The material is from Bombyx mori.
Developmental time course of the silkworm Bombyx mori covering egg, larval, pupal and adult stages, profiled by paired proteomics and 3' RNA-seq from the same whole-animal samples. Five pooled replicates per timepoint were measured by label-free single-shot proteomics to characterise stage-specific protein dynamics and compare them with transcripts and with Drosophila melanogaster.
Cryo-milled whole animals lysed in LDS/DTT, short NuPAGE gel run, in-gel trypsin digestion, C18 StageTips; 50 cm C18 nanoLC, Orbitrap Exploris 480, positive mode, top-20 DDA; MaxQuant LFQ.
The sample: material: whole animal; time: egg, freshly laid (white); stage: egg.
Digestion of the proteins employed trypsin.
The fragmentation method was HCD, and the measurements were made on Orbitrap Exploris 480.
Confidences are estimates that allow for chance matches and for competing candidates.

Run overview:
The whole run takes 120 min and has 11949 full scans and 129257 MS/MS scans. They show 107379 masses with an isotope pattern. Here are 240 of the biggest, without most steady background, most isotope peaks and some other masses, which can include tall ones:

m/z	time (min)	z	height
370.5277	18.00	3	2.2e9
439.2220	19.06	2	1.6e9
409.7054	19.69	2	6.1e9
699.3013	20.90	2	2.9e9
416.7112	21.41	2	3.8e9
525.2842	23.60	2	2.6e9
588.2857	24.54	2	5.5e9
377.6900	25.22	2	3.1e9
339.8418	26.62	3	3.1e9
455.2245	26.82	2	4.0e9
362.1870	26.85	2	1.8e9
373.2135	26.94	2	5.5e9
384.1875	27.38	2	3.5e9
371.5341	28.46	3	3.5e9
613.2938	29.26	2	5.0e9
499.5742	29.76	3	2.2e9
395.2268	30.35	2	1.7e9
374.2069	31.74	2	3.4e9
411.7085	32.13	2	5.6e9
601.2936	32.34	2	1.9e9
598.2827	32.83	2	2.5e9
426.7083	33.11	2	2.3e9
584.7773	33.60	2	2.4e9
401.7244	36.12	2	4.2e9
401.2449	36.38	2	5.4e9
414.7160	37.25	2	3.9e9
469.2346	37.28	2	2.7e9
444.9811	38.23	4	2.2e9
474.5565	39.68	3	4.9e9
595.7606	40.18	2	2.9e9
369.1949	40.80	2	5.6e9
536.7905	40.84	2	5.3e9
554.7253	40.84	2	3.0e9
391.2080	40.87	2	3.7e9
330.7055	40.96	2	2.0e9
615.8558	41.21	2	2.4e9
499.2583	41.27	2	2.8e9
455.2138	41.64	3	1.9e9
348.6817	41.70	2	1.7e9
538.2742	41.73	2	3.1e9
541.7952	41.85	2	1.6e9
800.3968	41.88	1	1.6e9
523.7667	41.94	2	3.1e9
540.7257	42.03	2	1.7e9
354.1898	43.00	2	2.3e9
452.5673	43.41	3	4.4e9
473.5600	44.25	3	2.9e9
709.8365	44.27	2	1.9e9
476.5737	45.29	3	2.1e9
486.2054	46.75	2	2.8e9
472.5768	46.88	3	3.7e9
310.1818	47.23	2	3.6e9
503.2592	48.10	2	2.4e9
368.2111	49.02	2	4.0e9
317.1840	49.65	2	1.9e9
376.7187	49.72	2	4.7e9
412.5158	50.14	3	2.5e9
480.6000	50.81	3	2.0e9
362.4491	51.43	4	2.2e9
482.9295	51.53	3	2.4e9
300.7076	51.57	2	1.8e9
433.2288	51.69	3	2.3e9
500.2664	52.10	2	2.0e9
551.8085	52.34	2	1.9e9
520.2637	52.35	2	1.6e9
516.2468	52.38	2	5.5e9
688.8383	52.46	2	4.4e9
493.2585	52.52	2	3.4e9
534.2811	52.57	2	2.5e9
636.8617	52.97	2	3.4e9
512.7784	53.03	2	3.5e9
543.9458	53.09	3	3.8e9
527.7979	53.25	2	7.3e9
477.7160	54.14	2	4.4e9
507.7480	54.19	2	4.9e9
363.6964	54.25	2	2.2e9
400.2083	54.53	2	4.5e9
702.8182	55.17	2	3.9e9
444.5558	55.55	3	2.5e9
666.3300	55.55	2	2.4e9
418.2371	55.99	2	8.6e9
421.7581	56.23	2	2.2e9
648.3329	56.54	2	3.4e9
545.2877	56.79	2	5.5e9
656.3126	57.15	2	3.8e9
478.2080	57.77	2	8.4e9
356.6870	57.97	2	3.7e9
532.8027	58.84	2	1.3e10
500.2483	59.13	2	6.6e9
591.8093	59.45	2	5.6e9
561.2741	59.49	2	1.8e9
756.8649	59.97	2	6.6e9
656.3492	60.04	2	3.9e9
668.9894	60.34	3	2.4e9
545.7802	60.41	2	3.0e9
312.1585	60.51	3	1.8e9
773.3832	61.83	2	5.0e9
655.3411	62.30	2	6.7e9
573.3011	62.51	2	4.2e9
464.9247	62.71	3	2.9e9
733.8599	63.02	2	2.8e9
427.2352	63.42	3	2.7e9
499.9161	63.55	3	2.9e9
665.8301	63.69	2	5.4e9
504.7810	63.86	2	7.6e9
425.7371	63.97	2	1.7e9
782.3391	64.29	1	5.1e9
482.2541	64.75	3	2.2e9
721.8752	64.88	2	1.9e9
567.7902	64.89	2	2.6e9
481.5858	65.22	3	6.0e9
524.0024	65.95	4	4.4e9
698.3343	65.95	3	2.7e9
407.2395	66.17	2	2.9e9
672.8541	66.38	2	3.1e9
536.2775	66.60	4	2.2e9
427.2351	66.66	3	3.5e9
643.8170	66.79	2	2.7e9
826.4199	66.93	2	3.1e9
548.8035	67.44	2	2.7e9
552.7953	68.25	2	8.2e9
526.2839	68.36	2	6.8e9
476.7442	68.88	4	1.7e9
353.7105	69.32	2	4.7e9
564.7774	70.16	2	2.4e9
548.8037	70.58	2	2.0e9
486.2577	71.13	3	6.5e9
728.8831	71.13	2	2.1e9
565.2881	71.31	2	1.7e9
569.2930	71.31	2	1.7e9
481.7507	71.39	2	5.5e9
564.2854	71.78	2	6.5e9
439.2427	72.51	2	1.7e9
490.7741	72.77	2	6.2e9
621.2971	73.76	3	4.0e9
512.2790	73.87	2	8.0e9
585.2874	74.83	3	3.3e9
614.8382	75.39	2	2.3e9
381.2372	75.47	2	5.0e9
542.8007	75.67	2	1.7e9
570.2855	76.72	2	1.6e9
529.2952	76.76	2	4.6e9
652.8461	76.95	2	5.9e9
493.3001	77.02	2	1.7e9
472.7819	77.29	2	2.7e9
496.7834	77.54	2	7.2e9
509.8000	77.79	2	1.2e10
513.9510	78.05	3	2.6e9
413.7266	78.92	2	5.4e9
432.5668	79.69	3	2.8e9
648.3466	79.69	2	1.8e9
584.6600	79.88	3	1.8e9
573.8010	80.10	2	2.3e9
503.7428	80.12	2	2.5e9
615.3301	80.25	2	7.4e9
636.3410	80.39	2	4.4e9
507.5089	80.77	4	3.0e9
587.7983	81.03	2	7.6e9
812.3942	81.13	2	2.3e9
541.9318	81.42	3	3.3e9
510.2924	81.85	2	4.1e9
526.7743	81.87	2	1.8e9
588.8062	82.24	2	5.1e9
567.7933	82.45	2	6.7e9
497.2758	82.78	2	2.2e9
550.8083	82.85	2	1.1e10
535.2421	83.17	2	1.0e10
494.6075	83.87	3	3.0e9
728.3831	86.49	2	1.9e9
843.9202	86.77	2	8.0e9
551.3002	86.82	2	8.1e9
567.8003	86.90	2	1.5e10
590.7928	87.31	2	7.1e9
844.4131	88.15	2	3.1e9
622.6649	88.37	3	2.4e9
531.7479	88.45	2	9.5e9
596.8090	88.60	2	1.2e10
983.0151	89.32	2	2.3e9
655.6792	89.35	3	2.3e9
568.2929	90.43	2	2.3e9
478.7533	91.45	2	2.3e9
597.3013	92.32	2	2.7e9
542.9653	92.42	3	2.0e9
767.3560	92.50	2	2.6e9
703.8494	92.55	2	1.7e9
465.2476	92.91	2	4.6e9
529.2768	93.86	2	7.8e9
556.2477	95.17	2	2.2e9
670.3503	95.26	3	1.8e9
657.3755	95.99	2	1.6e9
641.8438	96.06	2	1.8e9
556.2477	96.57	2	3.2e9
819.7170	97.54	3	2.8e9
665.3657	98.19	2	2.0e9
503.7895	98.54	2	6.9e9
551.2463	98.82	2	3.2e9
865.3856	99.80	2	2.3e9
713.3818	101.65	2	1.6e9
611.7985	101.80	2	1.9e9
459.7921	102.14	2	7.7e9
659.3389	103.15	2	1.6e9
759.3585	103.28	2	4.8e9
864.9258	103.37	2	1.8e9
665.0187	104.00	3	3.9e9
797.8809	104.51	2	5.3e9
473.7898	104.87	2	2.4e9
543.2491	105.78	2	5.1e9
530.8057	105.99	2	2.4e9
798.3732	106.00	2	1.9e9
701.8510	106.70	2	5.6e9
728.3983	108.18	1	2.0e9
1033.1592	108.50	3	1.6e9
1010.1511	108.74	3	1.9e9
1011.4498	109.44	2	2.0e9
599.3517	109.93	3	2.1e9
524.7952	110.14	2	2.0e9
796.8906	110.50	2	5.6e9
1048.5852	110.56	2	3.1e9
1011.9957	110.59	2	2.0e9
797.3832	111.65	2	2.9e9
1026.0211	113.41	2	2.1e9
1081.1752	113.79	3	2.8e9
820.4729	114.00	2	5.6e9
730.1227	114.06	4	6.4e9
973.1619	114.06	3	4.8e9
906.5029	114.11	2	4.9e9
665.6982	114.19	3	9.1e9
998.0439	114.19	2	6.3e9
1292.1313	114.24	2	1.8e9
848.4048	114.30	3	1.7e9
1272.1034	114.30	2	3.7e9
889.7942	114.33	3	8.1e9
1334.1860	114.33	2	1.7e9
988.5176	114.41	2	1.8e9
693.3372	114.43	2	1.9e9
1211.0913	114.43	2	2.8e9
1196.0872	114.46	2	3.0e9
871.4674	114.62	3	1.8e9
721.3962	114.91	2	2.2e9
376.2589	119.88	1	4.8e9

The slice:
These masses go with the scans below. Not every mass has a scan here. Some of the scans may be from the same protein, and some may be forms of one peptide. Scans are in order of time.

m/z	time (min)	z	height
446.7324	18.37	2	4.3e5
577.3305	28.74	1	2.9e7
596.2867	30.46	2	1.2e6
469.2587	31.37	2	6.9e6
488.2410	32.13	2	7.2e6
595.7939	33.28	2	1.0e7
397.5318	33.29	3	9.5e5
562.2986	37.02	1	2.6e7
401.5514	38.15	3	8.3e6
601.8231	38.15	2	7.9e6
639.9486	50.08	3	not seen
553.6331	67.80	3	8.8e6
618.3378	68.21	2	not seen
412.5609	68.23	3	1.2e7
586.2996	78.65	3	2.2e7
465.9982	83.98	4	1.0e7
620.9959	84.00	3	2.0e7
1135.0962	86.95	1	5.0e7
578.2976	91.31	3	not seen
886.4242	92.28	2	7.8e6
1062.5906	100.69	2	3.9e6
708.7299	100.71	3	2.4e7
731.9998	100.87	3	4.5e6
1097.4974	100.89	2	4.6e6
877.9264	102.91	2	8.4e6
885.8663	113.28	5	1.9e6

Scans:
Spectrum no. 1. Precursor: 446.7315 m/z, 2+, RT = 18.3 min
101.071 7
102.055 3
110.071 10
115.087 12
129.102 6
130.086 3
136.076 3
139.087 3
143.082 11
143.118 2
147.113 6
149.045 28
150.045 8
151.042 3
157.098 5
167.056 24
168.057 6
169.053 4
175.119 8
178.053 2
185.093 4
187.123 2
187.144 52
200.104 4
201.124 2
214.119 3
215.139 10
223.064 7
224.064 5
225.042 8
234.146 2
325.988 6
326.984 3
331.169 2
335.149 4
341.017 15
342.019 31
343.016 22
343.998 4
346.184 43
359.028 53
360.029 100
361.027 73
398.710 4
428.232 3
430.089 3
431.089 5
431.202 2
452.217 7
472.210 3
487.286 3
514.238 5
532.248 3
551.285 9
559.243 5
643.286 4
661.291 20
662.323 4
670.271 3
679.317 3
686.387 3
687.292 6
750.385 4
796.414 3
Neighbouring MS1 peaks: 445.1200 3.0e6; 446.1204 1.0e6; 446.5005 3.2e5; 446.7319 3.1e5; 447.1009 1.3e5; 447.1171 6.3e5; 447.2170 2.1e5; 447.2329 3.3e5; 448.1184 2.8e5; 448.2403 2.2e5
Annotation: 101.071: immonium Q, 115.087: a2, 129.102: y1-H2O, 130.086: y1-NH3, 143.082: b2, 147.113: y1, 214.119: b3, 234.146: y2, 331.169: y6-H2O^2, 452.217: y4, 487.286: y5-CH4SO, 551.285: y5, 662.323: y6-NH3, 686.387: y7-CH4SO, 750.385: y7
Likeliest peptide: AAAQVAM[+15.9949]SK (confidence 80%)
From: Aconitate hydratase, mitochondrial (A0A8R1WL36), if the peptide is right

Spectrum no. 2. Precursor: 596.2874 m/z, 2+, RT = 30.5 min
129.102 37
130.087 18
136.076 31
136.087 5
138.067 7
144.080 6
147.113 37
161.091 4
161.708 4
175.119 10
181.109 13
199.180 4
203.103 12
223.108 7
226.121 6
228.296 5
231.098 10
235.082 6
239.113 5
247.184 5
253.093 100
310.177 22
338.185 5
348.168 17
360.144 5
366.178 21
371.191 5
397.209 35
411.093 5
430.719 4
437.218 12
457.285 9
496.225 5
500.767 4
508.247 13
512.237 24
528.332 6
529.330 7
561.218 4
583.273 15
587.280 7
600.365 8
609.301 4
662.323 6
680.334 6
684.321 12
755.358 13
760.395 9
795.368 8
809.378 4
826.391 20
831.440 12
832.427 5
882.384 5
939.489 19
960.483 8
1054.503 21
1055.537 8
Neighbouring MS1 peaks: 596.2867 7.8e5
Annotation: 129.102: y1-H2O, 130.087: y1-NH3, 136.076: immonium Y, 147.113: y1, 235.082: b2-H2O, 253.093: b2, 310.177: y2, 338.185: a3, 348.168: b3-H2O, 366.178: b3, 371.191: internal DIAA, 397.209: y3, 437.218: b4, 508.247: b5, 512.237: y4, 583.273: y5, 587.280: parent-H2O^2, 609.301: b6, 662.323: b7-H2O, 680.334: b7, 684.321: y6, 755.358: y7, 795.368: b8, 809.378: y8-NH3, 826.391: y8, 882.384: b9, 939.489: y9, 1054.503: y10
Likeliest peptide: HDIAATAN[+0.9840]SYK (confidence 99%)
From: Aconitate hydratase, mitochondrial (A0A8R1WL36)

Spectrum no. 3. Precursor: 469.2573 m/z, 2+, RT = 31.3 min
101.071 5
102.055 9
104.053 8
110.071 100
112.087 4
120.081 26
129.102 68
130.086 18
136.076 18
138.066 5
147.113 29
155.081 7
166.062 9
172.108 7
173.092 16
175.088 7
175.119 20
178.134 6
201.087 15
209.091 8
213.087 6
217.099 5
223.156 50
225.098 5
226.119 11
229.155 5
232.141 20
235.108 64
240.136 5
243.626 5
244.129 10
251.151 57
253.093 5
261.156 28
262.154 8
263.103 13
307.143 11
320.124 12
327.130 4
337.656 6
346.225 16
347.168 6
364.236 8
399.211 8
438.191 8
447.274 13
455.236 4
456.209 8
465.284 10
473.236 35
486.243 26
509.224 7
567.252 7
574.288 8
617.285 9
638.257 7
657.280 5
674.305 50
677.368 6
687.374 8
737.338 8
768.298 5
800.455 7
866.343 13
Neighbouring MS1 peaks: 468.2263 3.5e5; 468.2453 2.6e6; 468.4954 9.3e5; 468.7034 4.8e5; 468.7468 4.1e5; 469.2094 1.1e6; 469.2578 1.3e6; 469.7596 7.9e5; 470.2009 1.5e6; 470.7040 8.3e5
Annotation: 110.071: immonium H, 129.102: y1-H2O, 130.086: y1-NH3, 147.113: y1, 213.087: internal PD, 223.156: a2, 244.129: y2-NH3, 251.151: b2, 261.156: y2, 327.130: internal PDN, 346.225: b3-H2O, 364.236: b3, 447.274: b4-H2O, 456.209: y4-NH3, 465.284: b4, 473.236: y4, 574.288: y5, 677.368: b6, 687.374: y6, 800.455: y7
Likeliest peptide: HLLTPDNK (confidence 99%)
From: Aconitate hydratase, mitochondrial (A0A8R1WL36)
Likely co-fragmented peptide: DFGMSHSR/2 at m/z 468.70, with 175.119: y1, 262.154: y2, 263.103: b2, 320.124: b3, 399.211: y3, 486.243: y4, 617.285: y5, 674.305: y6

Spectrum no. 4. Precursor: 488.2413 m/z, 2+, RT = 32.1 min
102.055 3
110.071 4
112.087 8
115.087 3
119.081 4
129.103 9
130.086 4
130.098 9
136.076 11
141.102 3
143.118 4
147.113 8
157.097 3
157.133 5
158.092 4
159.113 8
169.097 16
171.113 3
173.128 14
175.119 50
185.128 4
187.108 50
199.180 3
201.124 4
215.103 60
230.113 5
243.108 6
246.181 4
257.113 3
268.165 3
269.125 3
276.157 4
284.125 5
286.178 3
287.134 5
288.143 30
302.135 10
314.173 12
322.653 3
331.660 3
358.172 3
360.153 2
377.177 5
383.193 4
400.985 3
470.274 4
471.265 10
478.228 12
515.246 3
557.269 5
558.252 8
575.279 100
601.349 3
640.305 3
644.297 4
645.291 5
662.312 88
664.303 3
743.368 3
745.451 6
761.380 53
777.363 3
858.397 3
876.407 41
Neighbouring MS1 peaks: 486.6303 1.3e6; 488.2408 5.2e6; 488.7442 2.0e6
Annotation: 112.087: immonium R-NH3, 158.092: y1-NH3, 175.119: y1, 187.108: a2, 215.103: b2, 284.125: internal DVS-H2O, 286.178: a3, 288.143: y5^2, 302.135: internal DVS, 314.173: b3, 322.653: y6-H2O^2, 331.660: y6^2, 360.153: y3-NH3, 377.177: y3, 383.193: b4-H2O, 478.228: y4, 557.269: y5-H2O, 558.252: y5-NH3, 575.279: y5, 644.297: y6-H2O, 645.291: y6-NH3, 662.312: y6, 743.368: y7-H2O, 761.380: y7, 858.397: y8-H2O, 876.407: y8
Likeliest peptide: VDVSPTSDR (confidence 99%)
From: Aconitate hydratase, mitochondrial (A0A8R1WL36)

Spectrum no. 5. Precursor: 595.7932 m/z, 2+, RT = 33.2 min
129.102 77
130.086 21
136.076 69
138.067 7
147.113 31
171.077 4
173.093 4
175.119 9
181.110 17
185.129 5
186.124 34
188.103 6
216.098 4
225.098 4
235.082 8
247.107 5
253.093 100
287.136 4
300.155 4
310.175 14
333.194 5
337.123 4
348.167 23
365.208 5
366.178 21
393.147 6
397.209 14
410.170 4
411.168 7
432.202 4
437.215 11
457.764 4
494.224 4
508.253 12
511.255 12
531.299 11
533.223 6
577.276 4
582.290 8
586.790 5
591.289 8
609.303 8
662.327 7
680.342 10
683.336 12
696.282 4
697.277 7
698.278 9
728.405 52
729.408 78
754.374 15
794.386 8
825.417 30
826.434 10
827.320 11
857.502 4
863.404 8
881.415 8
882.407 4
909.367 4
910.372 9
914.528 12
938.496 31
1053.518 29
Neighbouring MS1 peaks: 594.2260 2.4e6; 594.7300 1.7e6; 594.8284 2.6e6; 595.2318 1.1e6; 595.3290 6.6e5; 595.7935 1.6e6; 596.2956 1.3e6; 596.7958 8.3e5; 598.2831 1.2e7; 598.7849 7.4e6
Relative to scan 2, this peptide measures about 0.99 Da lighter. The peaks in common include that scan's b3, b4, b5, b6, b7, y1, y2 and y3. Shifted by that mass: scan 2's b8 to 794.386, b9 to 881.415, y4 to 511.255, y5 to 582.290, y6 to 683.336.
Annotation: 129.102: y1-H2O, 130.086: y1-NH3, 136.076: immonium Y, 147.113: y1, 173.093: internal AT, 185.129: internal IA, 225.098: a2, 235.082: b2-H2O, 253.093: b2, 287.136: internal TAN, 300.155: internal DIA, 310.175: y2, 348.167: b3-H2O, 366.178: b3, 397.209: y3, 432.202: b9-H2O^2, 437.215: b4, 494.224: y4-NH3, 508.253: b5, 511.255: y4, 582.290: y5, 586.790: parent-H2O^2, 591.289: b6-H2O, 609.303: b6, 662.327: b7-H2O, 680.342: b7, 683.336: y6, 754.374: y7, 794.386: b8, 825.417: y8, 863.404: b9-H2O, 881.415: b9, 938.496: y9, 1053.518: y10
Likeliest peptide: HDIAATANSYK (confidence 99%)
From: Aconitate hydratase, mitochondrial (A0A8R1WL36)

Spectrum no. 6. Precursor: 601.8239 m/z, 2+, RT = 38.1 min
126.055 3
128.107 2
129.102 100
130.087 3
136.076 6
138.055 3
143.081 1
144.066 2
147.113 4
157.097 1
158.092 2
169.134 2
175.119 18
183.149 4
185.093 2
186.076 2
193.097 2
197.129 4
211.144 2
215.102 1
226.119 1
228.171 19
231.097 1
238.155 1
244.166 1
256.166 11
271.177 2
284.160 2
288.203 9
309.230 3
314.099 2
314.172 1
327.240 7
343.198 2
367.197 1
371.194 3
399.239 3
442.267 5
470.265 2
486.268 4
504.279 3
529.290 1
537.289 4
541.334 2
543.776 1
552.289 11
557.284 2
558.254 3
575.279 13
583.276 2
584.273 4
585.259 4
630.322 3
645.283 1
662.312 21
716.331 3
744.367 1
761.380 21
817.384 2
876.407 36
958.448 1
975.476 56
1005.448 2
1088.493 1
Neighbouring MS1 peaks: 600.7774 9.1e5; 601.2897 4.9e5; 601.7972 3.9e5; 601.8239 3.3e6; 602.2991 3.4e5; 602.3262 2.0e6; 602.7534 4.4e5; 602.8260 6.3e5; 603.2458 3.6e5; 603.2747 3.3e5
Relative to scan 4, this peptide measures about 227.17 Da heavier. Recurring here: scan 4's y1, y5, y6, y7 and y8. Shifted by that mass: that scan's b2 to 442.267 (b4 here), b3 to 541.334 (b5 here).
Annotation: 157.097: internal SP-CO, 158.092: y1-NH3, 175.119: y1, 185.093: internal SP, 211.144: b2-NH3, 215.102: internal VD, 228.171: b2, 284.160: internal VSP, 309.230: b3-H2O, 314.172: internal VDV, 327.240: b3, 343.198: internal KVD, 442.267: b4, 541.334: b5, 543.776: y10-NH3^2, 552.289: y10^2, 558.254: y5-NH3, 575.279: y5, 645.283: y6-NH3, 662.312: y6, 761.380: y7, 876.407: y8, 958.448: y9-NH3, 975.476: y9
Likeliest peptide: VKVDVSPTSDR (confidence 99%)
From: Aconitate hydratase, mitochondrial (A0A8R1WL36)

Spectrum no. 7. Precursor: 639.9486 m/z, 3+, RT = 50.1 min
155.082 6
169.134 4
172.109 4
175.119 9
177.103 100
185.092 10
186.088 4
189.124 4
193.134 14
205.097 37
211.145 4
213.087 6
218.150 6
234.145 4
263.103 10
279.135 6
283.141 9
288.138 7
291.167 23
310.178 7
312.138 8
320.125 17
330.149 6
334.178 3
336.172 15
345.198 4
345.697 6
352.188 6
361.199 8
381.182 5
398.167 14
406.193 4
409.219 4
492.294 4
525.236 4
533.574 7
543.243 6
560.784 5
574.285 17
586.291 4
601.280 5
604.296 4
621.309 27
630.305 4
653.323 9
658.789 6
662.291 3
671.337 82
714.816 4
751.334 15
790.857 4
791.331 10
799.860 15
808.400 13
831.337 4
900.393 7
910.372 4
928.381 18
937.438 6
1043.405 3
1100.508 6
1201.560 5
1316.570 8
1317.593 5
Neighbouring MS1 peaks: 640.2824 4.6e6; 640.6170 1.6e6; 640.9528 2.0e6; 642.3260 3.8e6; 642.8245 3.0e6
Annotation: 155.082: internal PG, 177.103: a2, 185.092: internal DP-CO, 186.088: internal GQ, 205.097: b2, 213.087: internal DP, 234.145: y2, 263.103: internal FD, 279.135: y6-NH3^2, 283.141: internal PGQ, 291.167: y3, 320.125: b3, 336.172: y7^2, 398.167: internal DPGQ, 406.193: y4, 533.574: y15^3, 574.285: y6, 601.280: y11^2, 653.323: y7-H2O, 658.789: y12^2, 671.337: y7, 751.334: y14^2, 790.857: y15-H2O^2, 799.860: y15^2, 808.400: y8, 937.438: y9, 1100.508: y10, 1201.560: y11, 1316.570: y12
Likeliest peptide: GFDPGQDTYEHPPADGSK (confidence 99%)
From: Aconitate hydratase, mitochondrial (A0A8R1WL36)

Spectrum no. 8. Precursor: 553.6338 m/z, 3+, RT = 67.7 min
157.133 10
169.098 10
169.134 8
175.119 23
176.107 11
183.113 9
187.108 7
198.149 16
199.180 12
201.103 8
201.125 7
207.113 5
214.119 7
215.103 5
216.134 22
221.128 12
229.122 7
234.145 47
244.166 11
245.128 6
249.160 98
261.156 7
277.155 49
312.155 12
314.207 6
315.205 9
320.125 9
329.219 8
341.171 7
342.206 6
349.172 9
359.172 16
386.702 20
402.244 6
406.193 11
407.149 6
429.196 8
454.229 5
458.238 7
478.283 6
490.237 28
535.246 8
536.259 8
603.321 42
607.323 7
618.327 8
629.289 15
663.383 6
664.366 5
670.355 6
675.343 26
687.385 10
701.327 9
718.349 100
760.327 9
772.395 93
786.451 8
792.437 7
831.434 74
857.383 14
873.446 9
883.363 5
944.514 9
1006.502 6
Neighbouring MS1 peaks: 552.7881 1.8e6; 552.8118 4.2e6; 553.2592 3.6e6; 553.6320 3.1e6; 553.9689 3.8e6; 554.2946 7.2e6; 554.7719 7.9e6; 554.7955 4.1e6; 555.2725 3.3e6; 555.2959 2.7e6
Annotation: 175.119: y1, 216.134: b2, 329.219: b3, 359.172: internal PFN, 386.702: y7^2, 402.244: y3, 458.238: internal PFNV, 618.327: y5, 670.355: b6-NH3, 675.343: y6, 687.385: b6, 772.395: y7, 786.451: b7, 873.446: y8
Likeliest peptide: SKIPFNVTPGSEQVR (confidence 99%)
From: Aconitate hydratase, mitochondrial (A0A8R1WL36)

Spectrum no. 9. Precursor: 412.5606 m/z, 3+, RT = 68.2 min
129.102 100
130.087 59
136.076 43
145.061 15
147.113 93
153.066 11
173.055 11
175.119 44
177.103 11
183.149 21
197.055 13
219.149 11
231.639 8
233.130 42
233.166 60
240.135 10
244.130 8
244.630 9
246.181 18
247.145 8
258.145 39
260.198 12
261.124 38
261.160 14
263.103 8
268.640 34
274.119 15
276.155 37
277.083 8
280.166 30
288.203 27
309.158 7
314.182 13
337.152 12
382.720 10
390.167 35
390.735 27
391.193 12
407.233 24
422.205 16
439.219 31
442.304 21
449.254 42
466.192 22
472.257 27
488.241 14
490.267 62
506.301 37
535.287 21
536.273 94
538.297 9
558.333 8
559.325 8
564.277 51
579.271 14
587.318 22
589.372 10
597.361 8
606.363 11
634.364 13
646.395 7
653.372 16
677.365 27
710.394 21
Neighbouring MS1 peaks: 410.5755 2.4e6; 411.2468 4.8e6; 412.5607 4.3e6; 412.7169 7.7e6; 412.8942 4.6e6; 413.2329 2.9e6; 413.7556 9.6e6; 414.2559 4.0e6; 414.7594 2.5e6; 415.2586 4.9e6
Annotation: 129.102: y1-H2O, 130.087: y1-NH3, 136.076: immonium Y, 147.113: y1, 258.145: y2-H2O, 263.103: b2, 268.640: y4^2, 276.155: y2, 390.167: internal PYE, 439.219: y3, 472.257: b4-H2O, 490.267: b4, 536.273: y4, 559.325: a5, 587.318: b5
Likeliest peptide: FDKVPLPYEK (confidence 99%)
From: Aconitate hydratase, mitochondrial (A0A8R1WL36)

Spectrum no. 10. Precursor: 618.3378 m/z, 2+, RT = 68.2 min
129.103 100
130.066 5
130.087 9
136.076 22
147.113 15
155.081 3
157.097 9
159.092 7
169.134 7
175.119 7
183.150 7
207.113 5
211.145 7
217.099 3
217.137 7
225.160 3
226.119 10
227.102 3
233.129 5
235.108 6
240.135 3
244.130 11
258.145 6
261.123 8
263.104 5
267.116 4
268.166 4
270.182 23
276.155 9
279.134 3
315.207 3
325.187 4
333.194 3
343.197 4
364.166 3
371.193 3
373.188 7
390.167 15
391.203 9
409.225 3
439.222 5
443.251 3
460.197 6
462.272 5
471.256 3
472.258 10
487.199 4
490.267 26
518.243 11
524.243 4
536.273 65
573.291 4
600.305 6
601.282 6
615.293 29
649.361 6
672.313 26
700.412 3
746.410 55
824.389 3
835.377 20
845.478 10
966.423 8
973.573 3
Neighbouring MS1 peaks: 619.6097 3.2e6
Same neutral mass as scan 9, at another charge and at about the same time. Shared peaks include scan 9's b2, b4, y1, y2, y3 and y4.
Annotation: 129.103: y1-H2O, 130.087: y1-NH3, 136.076: immonium Y, 147.113: y1, 235.108: a2, 258.145: y2-H2O, 263.104: b2, 276.155: y2, 325.187: y5^2, 343.197: internal DKV, 373.188: b3-H2O, 390.167: internal PYE, 391.203: b3, 439.222: y3, 462.272: a4, 472.258: b4-H2O, 490.267: b4, 536.273: y4, 600.305: internal PLPYE, 649.361: y5, 700.412: b6, 746.410: y6, 845.478: y7, 973.573: y8
Likeliest peptide: FDKVPLPYEK (confidence 99%)
From: Aconitate hydratase, mitochondrial (A0A8R1WL36)

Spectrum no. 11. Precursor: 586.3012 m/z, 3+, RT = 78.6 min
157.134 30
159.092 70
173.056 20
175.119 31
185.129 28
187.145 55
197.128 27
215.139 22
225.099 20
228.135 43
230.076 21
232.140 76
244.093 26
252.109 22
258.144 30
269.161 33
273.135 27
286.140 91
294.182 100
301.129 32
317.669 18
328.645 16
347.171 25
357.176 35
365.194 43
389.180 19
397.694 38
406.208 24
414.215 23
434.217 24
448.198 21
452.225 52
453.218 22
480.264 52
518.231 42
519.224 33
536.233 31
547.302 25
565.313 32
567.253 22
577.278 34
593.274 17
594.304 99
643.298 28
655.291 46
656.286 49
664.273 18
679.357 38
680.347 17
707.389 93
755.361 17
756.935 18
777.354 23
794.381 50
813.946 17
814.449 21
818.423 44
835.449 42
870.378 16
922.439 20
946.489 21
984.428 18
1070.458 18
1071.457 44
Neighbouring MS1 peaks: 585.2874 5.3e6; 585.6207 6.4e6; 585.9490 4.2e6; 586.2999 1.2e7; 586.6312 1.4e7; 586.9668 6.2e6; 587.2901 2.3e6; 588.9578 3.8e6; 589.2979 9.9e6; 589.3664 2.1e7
Annotation: 159.092: immonium W, 225.099: internal HS, 228.135: b2, 230.076: internal ND, 244.093: internal DQ, 252.109: internal NH, 273.135: internal NW-CO, 294.182: y2, 301.129: internal NW, 365.194: b3, 389.180: b7-NH3^2, 397.694: b7^2, 414.215: internal INW, 434.217: b4-H2O, 448.198: internal NWF, 452.225: b4, 480.264: y3, 547.302: b5-H2O, 565.313: b5, 577.278: y4-NH3, 594.304: y4, 679.357: b6, 707.389: y5, 777.354: b7-NH3, 794.381: b7, 818.423: y6-NH3, 835.449: y6, 922.439: b8, 946.489: y7-NH3
Likeliest peptide: LNHSLNDQQINWFK (confidence 90%)
From: Aconitate hydratase, mitochondrial (A0A8R1WL36)
Likely co-fragmented peptide: DGLALTLSNDVHGNDGR/3 at m/z 585.28, with 173.056: b2, 175.119: y1, 232.140: y2, 286.140: b3, 347.171: y3, 357.176: b4, 518.231: y5, 655.291: y6, 1070.458: y10

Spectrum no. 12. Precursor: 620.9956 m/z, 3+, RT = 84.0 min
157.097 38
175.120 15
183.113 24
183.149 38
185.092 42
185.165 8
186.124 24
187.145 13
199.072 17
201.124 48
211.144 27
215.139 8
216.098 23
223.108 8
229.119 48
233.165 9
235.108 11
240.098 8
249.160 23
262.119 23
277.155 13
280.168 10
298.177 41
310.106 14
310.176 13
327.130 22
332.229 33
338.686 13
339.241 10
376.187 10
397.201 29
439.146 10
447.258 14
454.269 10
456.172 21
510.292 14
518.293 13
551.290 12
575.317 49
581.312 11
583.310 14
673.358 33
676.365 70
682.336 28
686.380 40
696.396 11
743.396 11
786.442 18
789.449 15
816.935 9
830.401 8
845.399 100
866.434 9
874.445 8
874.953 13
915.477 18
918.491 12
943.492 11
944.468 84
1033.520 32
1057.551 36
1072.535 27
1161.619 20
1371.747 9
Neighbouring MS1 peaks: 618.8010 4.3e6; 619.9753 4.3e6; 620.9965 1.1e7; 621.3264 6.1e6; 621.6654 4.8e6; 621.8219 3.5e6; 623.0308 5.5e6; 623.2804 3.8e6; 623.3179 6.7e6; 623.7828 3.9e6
Annotation: 201.124: a2, 229.119: b2, 332.229: y3, 338.686: y7^2, 339.241: internal PLK, 376.187: b3, 447.258: y4, 454.269: internal PLKD, 518.293: y5, 575.317: y6, 581.312: y11^2, 583.310: internal PLKDE, 676.365: y7, 686.380: y13^2, 696.396: internal PLKDEL, 743.396: y14^2, 789.449: y8, 816.935: y15^2, 874.445: y16^2, 874.953: y16^2+i, 918.491: y9, 943.492: b8, 1033.520: y10, 1072.535: b9, 1161.619: y11, 1371.747: y13
Likeliest peptide: LDFNPLKDELTGADGKK (confidence 99%)
From: Aconitate hydratase, mitochondrial (A0A8R1WL36)

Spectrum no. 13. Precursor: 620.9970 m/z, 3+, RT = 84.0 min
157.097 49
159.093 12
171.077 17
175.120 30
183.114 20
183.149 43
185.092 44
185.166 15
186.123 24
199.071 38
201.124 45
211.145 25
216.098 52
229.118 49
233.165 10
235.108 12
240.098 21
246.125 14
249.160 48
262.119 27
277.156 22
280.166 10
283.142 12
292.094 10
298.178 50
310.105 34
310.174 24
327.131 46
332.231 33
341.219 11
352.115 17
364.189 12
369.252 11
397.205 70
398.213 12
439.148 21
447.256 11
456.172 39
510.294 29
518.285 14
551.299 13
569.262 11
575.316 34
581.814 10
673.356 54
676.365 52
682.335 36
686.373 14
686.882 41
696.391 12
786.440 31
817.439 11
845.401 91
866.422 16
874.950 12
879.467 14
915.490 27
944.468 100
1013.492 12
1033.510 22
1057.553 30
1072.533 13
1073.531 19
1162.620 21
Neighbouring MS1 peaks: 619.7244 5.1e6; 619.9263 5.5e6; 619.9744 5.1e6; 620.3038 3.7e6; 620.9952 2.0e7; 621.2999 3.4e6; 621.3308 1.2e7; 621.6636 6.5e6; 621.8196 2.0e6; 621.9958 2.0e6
The same precursor as scan 12 and at about the same time. The peaks in common include that scan's b9, y3, y4, y5, y6, y7, y10 and y13^2.
Annotation: 201.124: a2, 229.118: b2, 332.231: y3, 447.256: y4, 518.285: y5, 569.262: b5-H2O, 575.316: y6, 676.365: y7, 686.373: y13^2, 1033.510: y10, 1072.533: b9
Likeliest peptide: LDFNPLKDELTGADGKK (confidence 99%)
From: Aconitate hydratase, mitochondrial (A0A8R1WL36)

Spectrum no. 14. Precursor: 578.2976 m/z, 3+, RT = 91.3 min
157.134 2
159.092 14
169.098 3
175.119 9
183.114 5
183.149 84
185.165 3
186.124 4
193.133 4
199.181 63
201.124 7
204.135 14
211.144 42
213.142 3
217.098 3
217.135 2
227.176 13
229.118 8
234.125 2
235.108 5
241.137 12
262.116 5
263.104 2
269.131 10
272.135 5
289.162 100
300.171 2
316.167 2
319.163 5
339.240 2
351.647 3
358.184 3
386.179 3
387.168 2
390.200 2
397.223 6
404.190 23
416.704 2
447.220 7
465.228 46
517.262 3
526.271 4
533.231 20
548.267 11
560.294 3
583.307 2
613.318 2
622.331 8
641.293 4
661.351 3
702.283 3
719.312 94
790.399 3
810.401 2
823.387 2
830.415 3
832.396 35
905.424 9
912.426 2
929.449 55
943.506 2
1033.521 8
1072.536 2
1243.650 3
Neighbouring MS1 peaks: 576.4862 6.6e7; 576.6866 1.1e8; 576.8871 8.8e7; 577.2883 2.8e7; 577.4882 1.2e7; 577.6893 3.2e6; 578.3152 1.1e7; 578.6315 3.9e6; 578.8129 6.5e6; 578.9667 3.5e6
Against scan 12, the neutral mass is about 128.09 Da lighter. Shared peaks include that scan's b2 and b9. Moved by the same mass: scan 12's y3 to 204.135 (y2 here), y4 to 319.163 (y3 here), y5 to 390.200 (y4 here), y6 to 447.220 (y5 here), y7 to 548.267 (y6 here).
Annotation: 186.124: y2-H2O, 201.124: a2, 204.135: y2, 229.118: b2, 319.163: y3, 390.200: y4, 447.220: y5, 517.262: y10^2, 548.267: y6, 613.318: y12-H2O^2, 622.331: y12^2, 661.351: y7, 790.399: y8, 810.401: y15^2, 905.424: y9, 1033.521: y10, 1072.536: b9, 1243.650: y12
Likeliest peptide: LDFNPLKDELTGADGK (confidence 90%)
From: Aconitate hydratase, mitochondrial (A0A8R1WL36)

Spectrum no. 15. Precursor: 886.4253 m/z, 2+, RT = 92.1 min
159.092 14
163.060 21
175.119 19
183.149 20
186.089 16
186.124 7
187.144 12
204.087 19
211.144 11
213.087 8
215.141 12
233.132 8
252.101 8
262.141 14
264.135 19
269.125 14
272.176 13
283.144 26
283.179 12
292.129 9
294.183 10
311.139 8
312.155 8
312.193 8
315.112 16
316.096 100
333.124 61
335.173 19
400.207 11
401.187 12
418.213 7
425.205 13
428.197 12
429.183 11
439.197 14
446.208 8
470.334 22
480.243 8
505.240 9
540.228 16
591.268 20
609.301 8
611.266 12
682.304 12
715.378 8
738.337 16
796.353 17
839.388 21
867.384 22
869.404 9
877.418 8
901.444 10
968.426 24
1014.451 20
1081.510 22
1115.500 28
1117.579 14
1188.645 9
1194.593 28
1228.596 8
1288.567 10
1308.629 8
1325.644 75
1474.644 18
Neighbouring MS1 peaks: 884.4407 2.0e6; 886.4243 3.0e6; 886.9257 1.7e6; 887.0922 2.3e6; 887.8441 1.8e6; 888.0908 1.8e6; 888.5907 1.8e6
Annotation: 183.149: internal LP-CO, 186.089: b2, 187.144: internal LT-CO, 211.144: internal LP, 215.141: internal LT, 262.141: y2, 269.125: b3-CH4SO, 294.183: internal PLT-H2O, 312.193: internal PLT, 315.112: b3-H2O, 316.096: b3-NH3, 333.124: b3, 418.213: a4, 425.205: y3, 428.197: b4-H2O, 429.183: b4-NH3, 446.208: b4, 540.228: y4, 611.266: y5, 682.304: y6, 796.353: y7, 867.384: y8, 877.418: parent-NH3^2, 1014.451: y9, 1115.500: y10, 1228.596: y11, 1308.629: y12-NH3, 1325.644: y12
Likeliest peptide: QGM[+15.9949]LPLTFANAADYDK at M+1 (confidence 99%)
From: Aconitate hydratase, mitochondrial (A0A8R1WL36)

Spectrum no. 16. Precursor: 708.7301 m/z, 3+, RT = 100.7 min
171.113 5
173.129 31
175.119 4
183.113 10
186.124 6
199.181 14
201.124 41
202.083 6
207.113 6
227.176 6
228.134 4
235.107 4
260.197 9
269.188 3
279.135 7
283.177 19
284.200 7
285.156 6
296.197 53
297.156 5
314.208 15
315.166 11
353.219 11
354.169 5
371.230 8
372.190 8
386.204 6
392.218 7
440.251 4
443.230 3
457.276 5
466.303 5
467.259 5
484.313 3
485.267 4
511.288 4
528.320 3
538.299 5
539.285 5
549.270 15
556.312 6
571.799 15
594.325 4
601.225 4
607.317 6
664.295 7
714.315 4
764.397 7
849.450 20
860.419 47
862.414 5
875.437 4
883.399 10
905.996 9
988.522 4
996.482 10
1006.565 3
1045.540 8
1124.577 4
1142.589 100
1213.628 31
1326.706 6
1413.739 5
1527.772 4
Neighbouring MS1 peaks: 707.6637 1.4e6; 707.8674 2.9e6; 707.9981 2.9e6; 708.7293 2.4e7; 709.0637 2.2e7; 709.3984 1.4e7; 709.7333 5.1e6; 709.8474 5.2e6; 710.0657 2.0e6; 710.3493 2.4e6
Annotation: 171.113: internal LG, 173.129: a2, 183.113: b2-H2O, 186.124: internal GK, 199.181: internal LL-CO, 201.124: b2, 202.083: internal NS, 227.176: internal LL, 228.134: internal LN, 260.197: y2, 283.177: internal PGK, 284.200: internal LLG, 285.156: internal GLN, 296.197: b3-H2O, 297.156: internal LNS-H2O, 314.208: b3, 315.166: internal LNS, 371.230: y3-H2O, 372.190: internal GLNS, 386.204: internal NSLA, 440.251: internal KPVD, 466.303: b5-H2O, 484.313: b5, 549.270: y4, 571.799: y10^2, 594.325: internal PGKPVD, 601.225: internal PVDC[+57.0215]E, 607.317: y11^2, 664.295: y5, 714.315: internal PVDC[+57.0215]EI, 764.397: y14^2, 849.450: y16^2, 860.419: y7, 905.996: y17^2, 988.522: y8, 1045.540: y9, 1124.577: y10-H2O, 1142.589: y10, 1213.628: y11, 1326.706: y12, 1413.739: y13, 1527.772: y14
Likeliest peptide: ISLLGLNSLAPGKPVDC[+57.0215]EIK (confidence 99%)
From: Aconitate hydratase, mitochondrial (A0A8R1WL36)

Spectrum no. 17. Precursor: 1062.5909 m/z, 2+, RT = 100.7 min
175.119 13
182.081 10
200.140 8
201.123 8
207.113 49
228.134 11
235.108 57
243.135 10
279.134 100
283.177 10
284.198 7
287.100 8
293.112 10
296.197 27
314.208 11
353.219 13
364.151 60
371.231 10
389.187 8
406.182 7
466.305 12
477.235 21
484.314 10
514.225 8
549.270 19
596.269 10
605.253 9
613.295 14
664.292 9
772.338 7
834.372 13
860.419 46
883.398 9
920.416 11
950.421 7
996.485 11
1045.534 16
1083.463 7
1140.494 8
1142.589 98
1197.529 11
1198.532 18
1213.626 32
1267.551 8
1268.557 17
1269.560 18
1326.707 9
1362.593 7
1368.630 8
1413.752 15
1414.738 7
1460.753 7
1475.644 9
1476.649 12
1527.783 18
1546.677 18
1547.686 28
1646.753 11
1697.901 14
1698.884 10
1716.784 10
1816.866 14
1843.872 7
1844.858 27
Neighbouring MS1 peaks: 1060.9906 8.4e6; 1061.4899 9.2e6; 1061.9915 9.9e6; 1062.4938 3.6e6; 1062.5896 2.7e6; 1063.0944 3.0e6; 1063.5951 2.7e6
The same neutral mass as scan 16, in a different charge state and at about the same time. Recurring here: scan 16's y5, y7, y9, y10, y11, y12, y13 and y14.
Annotation: 201.123: b2, 283.177: internal PGK, 284.198: internal LLG, 296.197: b3-H2O, 314.208: b3, 371.231: y3-H2O, 466.305: b5-H2O, 484.314: b5, 549.270: y4, 664.292: y5, 860.419: y7, 1045.534: y9, 1142.589: y10, 1213.626: y11, 1326.707: y12, 1413.752: y13, 1527.783: y14, 1697.901: y16
Likeliest peptide: ISLLGLNSLAPGKPVDC[+57.0215]EIK (confidence 99%)
From: Aconitate hydratase, mitochondrial (A0A8R1WL36)

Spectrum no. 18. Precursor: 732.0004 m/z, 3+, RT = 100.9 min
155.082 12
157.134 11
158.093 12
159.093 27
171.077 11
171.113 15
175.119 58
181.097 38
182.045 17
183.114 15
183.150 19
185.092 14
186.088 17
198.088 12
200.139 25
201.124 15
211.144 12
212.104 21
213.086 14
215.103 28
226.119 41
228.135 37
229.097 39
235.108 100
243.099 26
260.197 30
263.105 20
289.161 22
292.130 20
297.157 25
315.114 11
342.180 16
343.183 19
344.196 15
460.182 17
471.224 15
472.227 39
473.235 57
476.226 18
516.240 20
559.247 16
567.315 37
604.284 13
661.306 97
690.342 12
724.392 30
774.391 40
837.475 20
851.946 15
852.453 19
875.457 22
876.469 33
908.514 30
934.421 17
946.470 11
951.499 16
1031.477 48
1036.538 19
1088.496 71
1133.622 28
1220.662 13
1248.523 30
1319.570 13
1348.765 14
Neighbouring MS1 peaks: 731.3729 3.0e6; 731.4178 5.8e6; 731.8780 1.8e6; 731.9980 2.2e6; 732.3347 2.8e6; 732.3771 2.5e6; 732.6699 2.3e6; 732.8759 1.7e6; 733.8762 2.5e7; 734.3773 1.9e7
Annotation: 155.082: internal GP, 158.093: y1-NH3, 159.093: immonium W, 171.113: internal IG, 175.119: y1, 183.114: internal TV-H2O, 186.088: internal AN, 201.124: internal TV, 235.108: a2, 263.105: b2, 292.130: a3, 315.114: internal C[+57.0215]GP, 460.182: b5-H2O, 476.226: y3, 516.240: y8^2, 559.247: b6-H2O, 604.284: y4, 661.306: y5, 690.342: b7, 774.391: y6, 934.421: y7, 946.470: b10, 1031.477: y8, 1088.496: y9, 1248.523: y10, 1319.570: y11
Likeliest peptide: DFGGTVLANAC[+57.0215]GPC[+57.0215]IGQWDR (confidence 99%)
From: Aconitate hydratase, mitochondrial (A0A8R1WL36)

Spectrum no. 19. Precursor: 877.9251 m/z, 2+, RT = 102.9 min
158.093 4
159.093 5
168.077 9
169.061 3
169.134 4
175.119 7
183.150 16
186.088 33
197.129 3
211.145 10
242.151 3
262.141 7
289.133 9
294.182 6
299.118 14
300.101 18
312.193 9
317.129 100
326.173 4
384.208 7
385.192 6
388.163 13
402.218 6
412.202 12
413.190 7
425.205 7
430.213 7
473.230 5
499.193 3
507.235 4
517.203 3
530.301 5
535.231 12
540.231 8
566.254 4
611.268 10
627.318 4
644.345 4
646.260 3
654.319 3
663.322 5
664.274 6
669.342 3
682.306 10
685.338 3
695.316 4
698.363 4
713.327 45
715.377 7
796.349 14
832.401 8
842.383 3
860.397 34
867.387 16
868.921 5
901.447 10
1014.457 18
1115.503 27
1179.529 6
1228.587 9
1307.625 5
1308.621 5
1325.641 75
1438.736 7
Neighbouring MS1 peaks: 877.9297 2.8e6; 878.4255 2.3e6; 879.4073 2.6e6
Annotation: 158.093: a2, 168.077: b2-H2O, 169.061: b2-NH3, 183.150: internal LP-CO, 186.088: b2, 211.145: internal LP, 262.141: y2, 289.133: a3, 294.182: internal PLT-H2O, 299.118: b3-H2O, 300.101: b3-NH3, 312.193: internal PLT, 317.129: b3, 402.218: a4, 412.202: b4-H2O, 413.190: b4-NH3, 425.205: y3, 430.213: b4, 530.301: internal PLTFA, 540.231: y4, 611.268: y5, 644.345: internal PLTFAN, 654.319: y12-H2O^2, 663.322: y12^2, 682.306: y6, 796.349: y7, 867.387: y8, 868.921: parent-H2O^2, 1014.457: y9, 1115.503: y10, 1228.587: y11, 1307.625: y12-H2O, 1308.621: y12-NH3, 1325.641: y12, 1438.736: y13
Likeliest peptide: QGMLPLTFANAADYDK (confidence 99%)
From: Aconitate hydratase, mitochondrial (A0A8R1WL36)

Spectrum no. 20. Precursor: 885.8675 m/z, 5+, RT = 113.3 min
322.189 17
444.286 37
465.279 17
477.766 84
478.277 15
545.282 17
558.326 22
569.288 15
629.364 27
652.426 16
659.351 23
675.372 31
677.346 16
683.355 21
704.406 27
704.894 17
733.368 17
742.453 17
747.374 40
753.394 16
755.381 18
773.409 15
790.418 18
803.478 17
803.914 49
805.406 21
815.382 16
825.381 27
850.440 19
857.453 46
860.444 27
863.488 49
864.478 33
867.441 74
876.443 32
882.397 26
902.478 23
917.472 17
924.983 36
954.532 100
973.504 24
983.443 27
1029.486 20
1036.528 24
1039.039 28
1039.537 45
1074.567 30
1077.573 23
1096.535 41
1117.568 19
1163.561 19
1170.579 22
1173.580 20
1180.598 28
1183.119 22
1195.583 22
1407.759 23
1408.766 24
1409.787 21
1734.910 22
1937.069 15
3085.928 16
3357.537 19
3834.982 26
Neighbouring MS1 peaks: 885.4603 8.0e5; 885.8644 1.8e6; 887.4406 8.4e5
Annotation: 444.286: y4, 465.279: b4, 477.766: y9^2, 558.326: y5, 629.364: y6, 659.351: b6-H2O, 683.355: b12^2, 742.453: y7, 747.374: b13^2, 773.409: b7-H2O, 803.914: b14^2, 860.444: b15^2, 902.478: y17^2, 924.983: b16^2, 954.532: y9, 973.504: b9-NH3, 1039.039: b18^2, 1039.537: b18^2+i, 1074.567: b29^3, 1117.568: y21^2, 1180.598: b21-H2O^2
Likeliest peptide: HLLTPDNKAPYDQLIEIDLSTLEPHVNGPFTPDLANPISK at M+2 (confidence 80%) / HLLTPDNKAPYDQLIEIDLSTLEPHVN[+0.9840]GPFTPDLANPISK at M+1 (confidence 10%)
From: Aconitate hydratase, mitochondrial (A0A8R1WL36)

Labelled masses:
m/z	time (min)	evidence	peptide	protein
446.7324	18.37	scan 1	AAAQVAM[+15.9949]SK (uncertain)	Aconitate hydratase, mitochondrial (A0A8R1WL36), if the peptide is right
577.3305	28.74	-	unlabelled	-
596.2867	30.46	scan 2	HDIAATAN[+0.9840]SYK	Aconitate hydratase, mitochondrial (A0A8R1WL36)
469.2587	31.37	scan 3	HLLTPDNK	Aconitate hydratase, mitochondrial (A0A8R1WL36)
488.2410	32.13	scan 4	VDVSPTSDR	Aconitate hydratase, mitochondrial (A0A8R1WL36)
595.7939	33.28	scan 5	HDIAATANSYK	Aconitate hydratase, mitochondrial (A0A8R1WL36)
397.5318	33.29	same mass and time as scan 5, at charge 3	HDIAATANSYK	Aconitate hydratase, mitochondrial (A0A8R1WL36)
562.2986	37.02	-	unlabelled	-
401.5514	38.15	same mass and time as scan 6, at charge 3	VKVDVSPTSDR	Aconitate hydratase, mitochondrial (A0A8R1WL36)
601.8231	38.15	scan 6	VKVDVSPTSDR	Aconitate hydratase, mitochondrial (A0A8R1WL36)
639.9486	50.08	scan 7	GFDPGQDTYEHPPADGSK	Aconitate hydratase, mitochondrial (A0A8R1WL36)
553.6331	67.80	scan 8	SKIPFNVTPGSEQVR	Aconitate hydratase, mitochondrial (A0A8R1WL36)
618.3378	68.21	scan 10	FDKVPLPYEK	Aconitate hydratase, mitochondrial (A0A8R1WL36)
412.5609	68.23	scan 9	FDKVPLPYEK	Aconitate hydratase, mitochondrial (A0A8R1WL36)
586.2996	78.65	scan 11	LNHSLNDQQINWFK	Aconitate hydratase, mitochondrial (A0A8R1WL36)
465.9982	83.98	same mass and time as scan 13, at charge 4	LDFNPLKDELTGADGKK	Aconitate hydratase, mitochondrial (A0A8R1WL36)
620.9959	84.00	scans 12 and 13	LDFNPLKDELTGADGKK	Aconitate hydratase, mitochondrial (A0A8R1WL36)
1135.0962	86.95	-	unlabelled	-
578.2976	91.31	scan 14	LDFNPLKDELTGADGK	Aconitate hydratase, mitochondrial (A0A8R1WL36)
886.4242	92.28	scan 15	QGM[+15.9949]LPLTFANAADYDK at M+1	Aconitate hydratase, mitochondrial (A0A8R1WL36)
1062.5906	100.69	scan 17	ISLLGLNSLAPGKPVDC[+57.0215]EIK	Aconitate hydratase, mitochondrial (A0A8R1WL36)
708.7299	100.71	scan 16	ISLLGLNSLAPGKPVDC[+57.0215]EIK	Aconitate hydratase, mitochondrial (A0A8R1WL36)
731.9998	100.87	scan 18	DFGGTVLANAC[+57.0215]GPC[+57.0215]IGQWDR	Aconitate hydratase, mitochondrial (A0A8R1WL36)
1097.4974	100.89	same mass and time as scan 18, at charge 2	DFGGTVLANAC[+57.0215]GPC[+57.0215]IGQWDR	Aconitate hydratase, mitochondrial (A0A8R1WL36)
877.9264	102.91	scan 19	QGMLPLTFANAADYDK	Aconitate hydratase, mitochondrial (A0A8R1WL36)
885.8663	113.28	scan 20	HLLTPDNKAPYDQLIEIDLSTLEPHVNGPFTPDLANPISK at M+2 (uncertain)	Aconitate hydratase, mitochondrial (A0A8R1WL36)

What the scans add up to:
- Scans 2, 3, 4, 5, 6, 7, 8, 9, 10, 11, 12, 13, 14, 15, 16, 17, 18, 19 and 20: 14 peptides of Aconitate hydratase, mitochondrial (A0A8R1WL36). These scans cover residues 44-53, 319-369, 416-430, 444-463, 511-527, 542-570, 708-723, 730-749 and 760-773 of its 788 residues. Scan 1 may belong here too.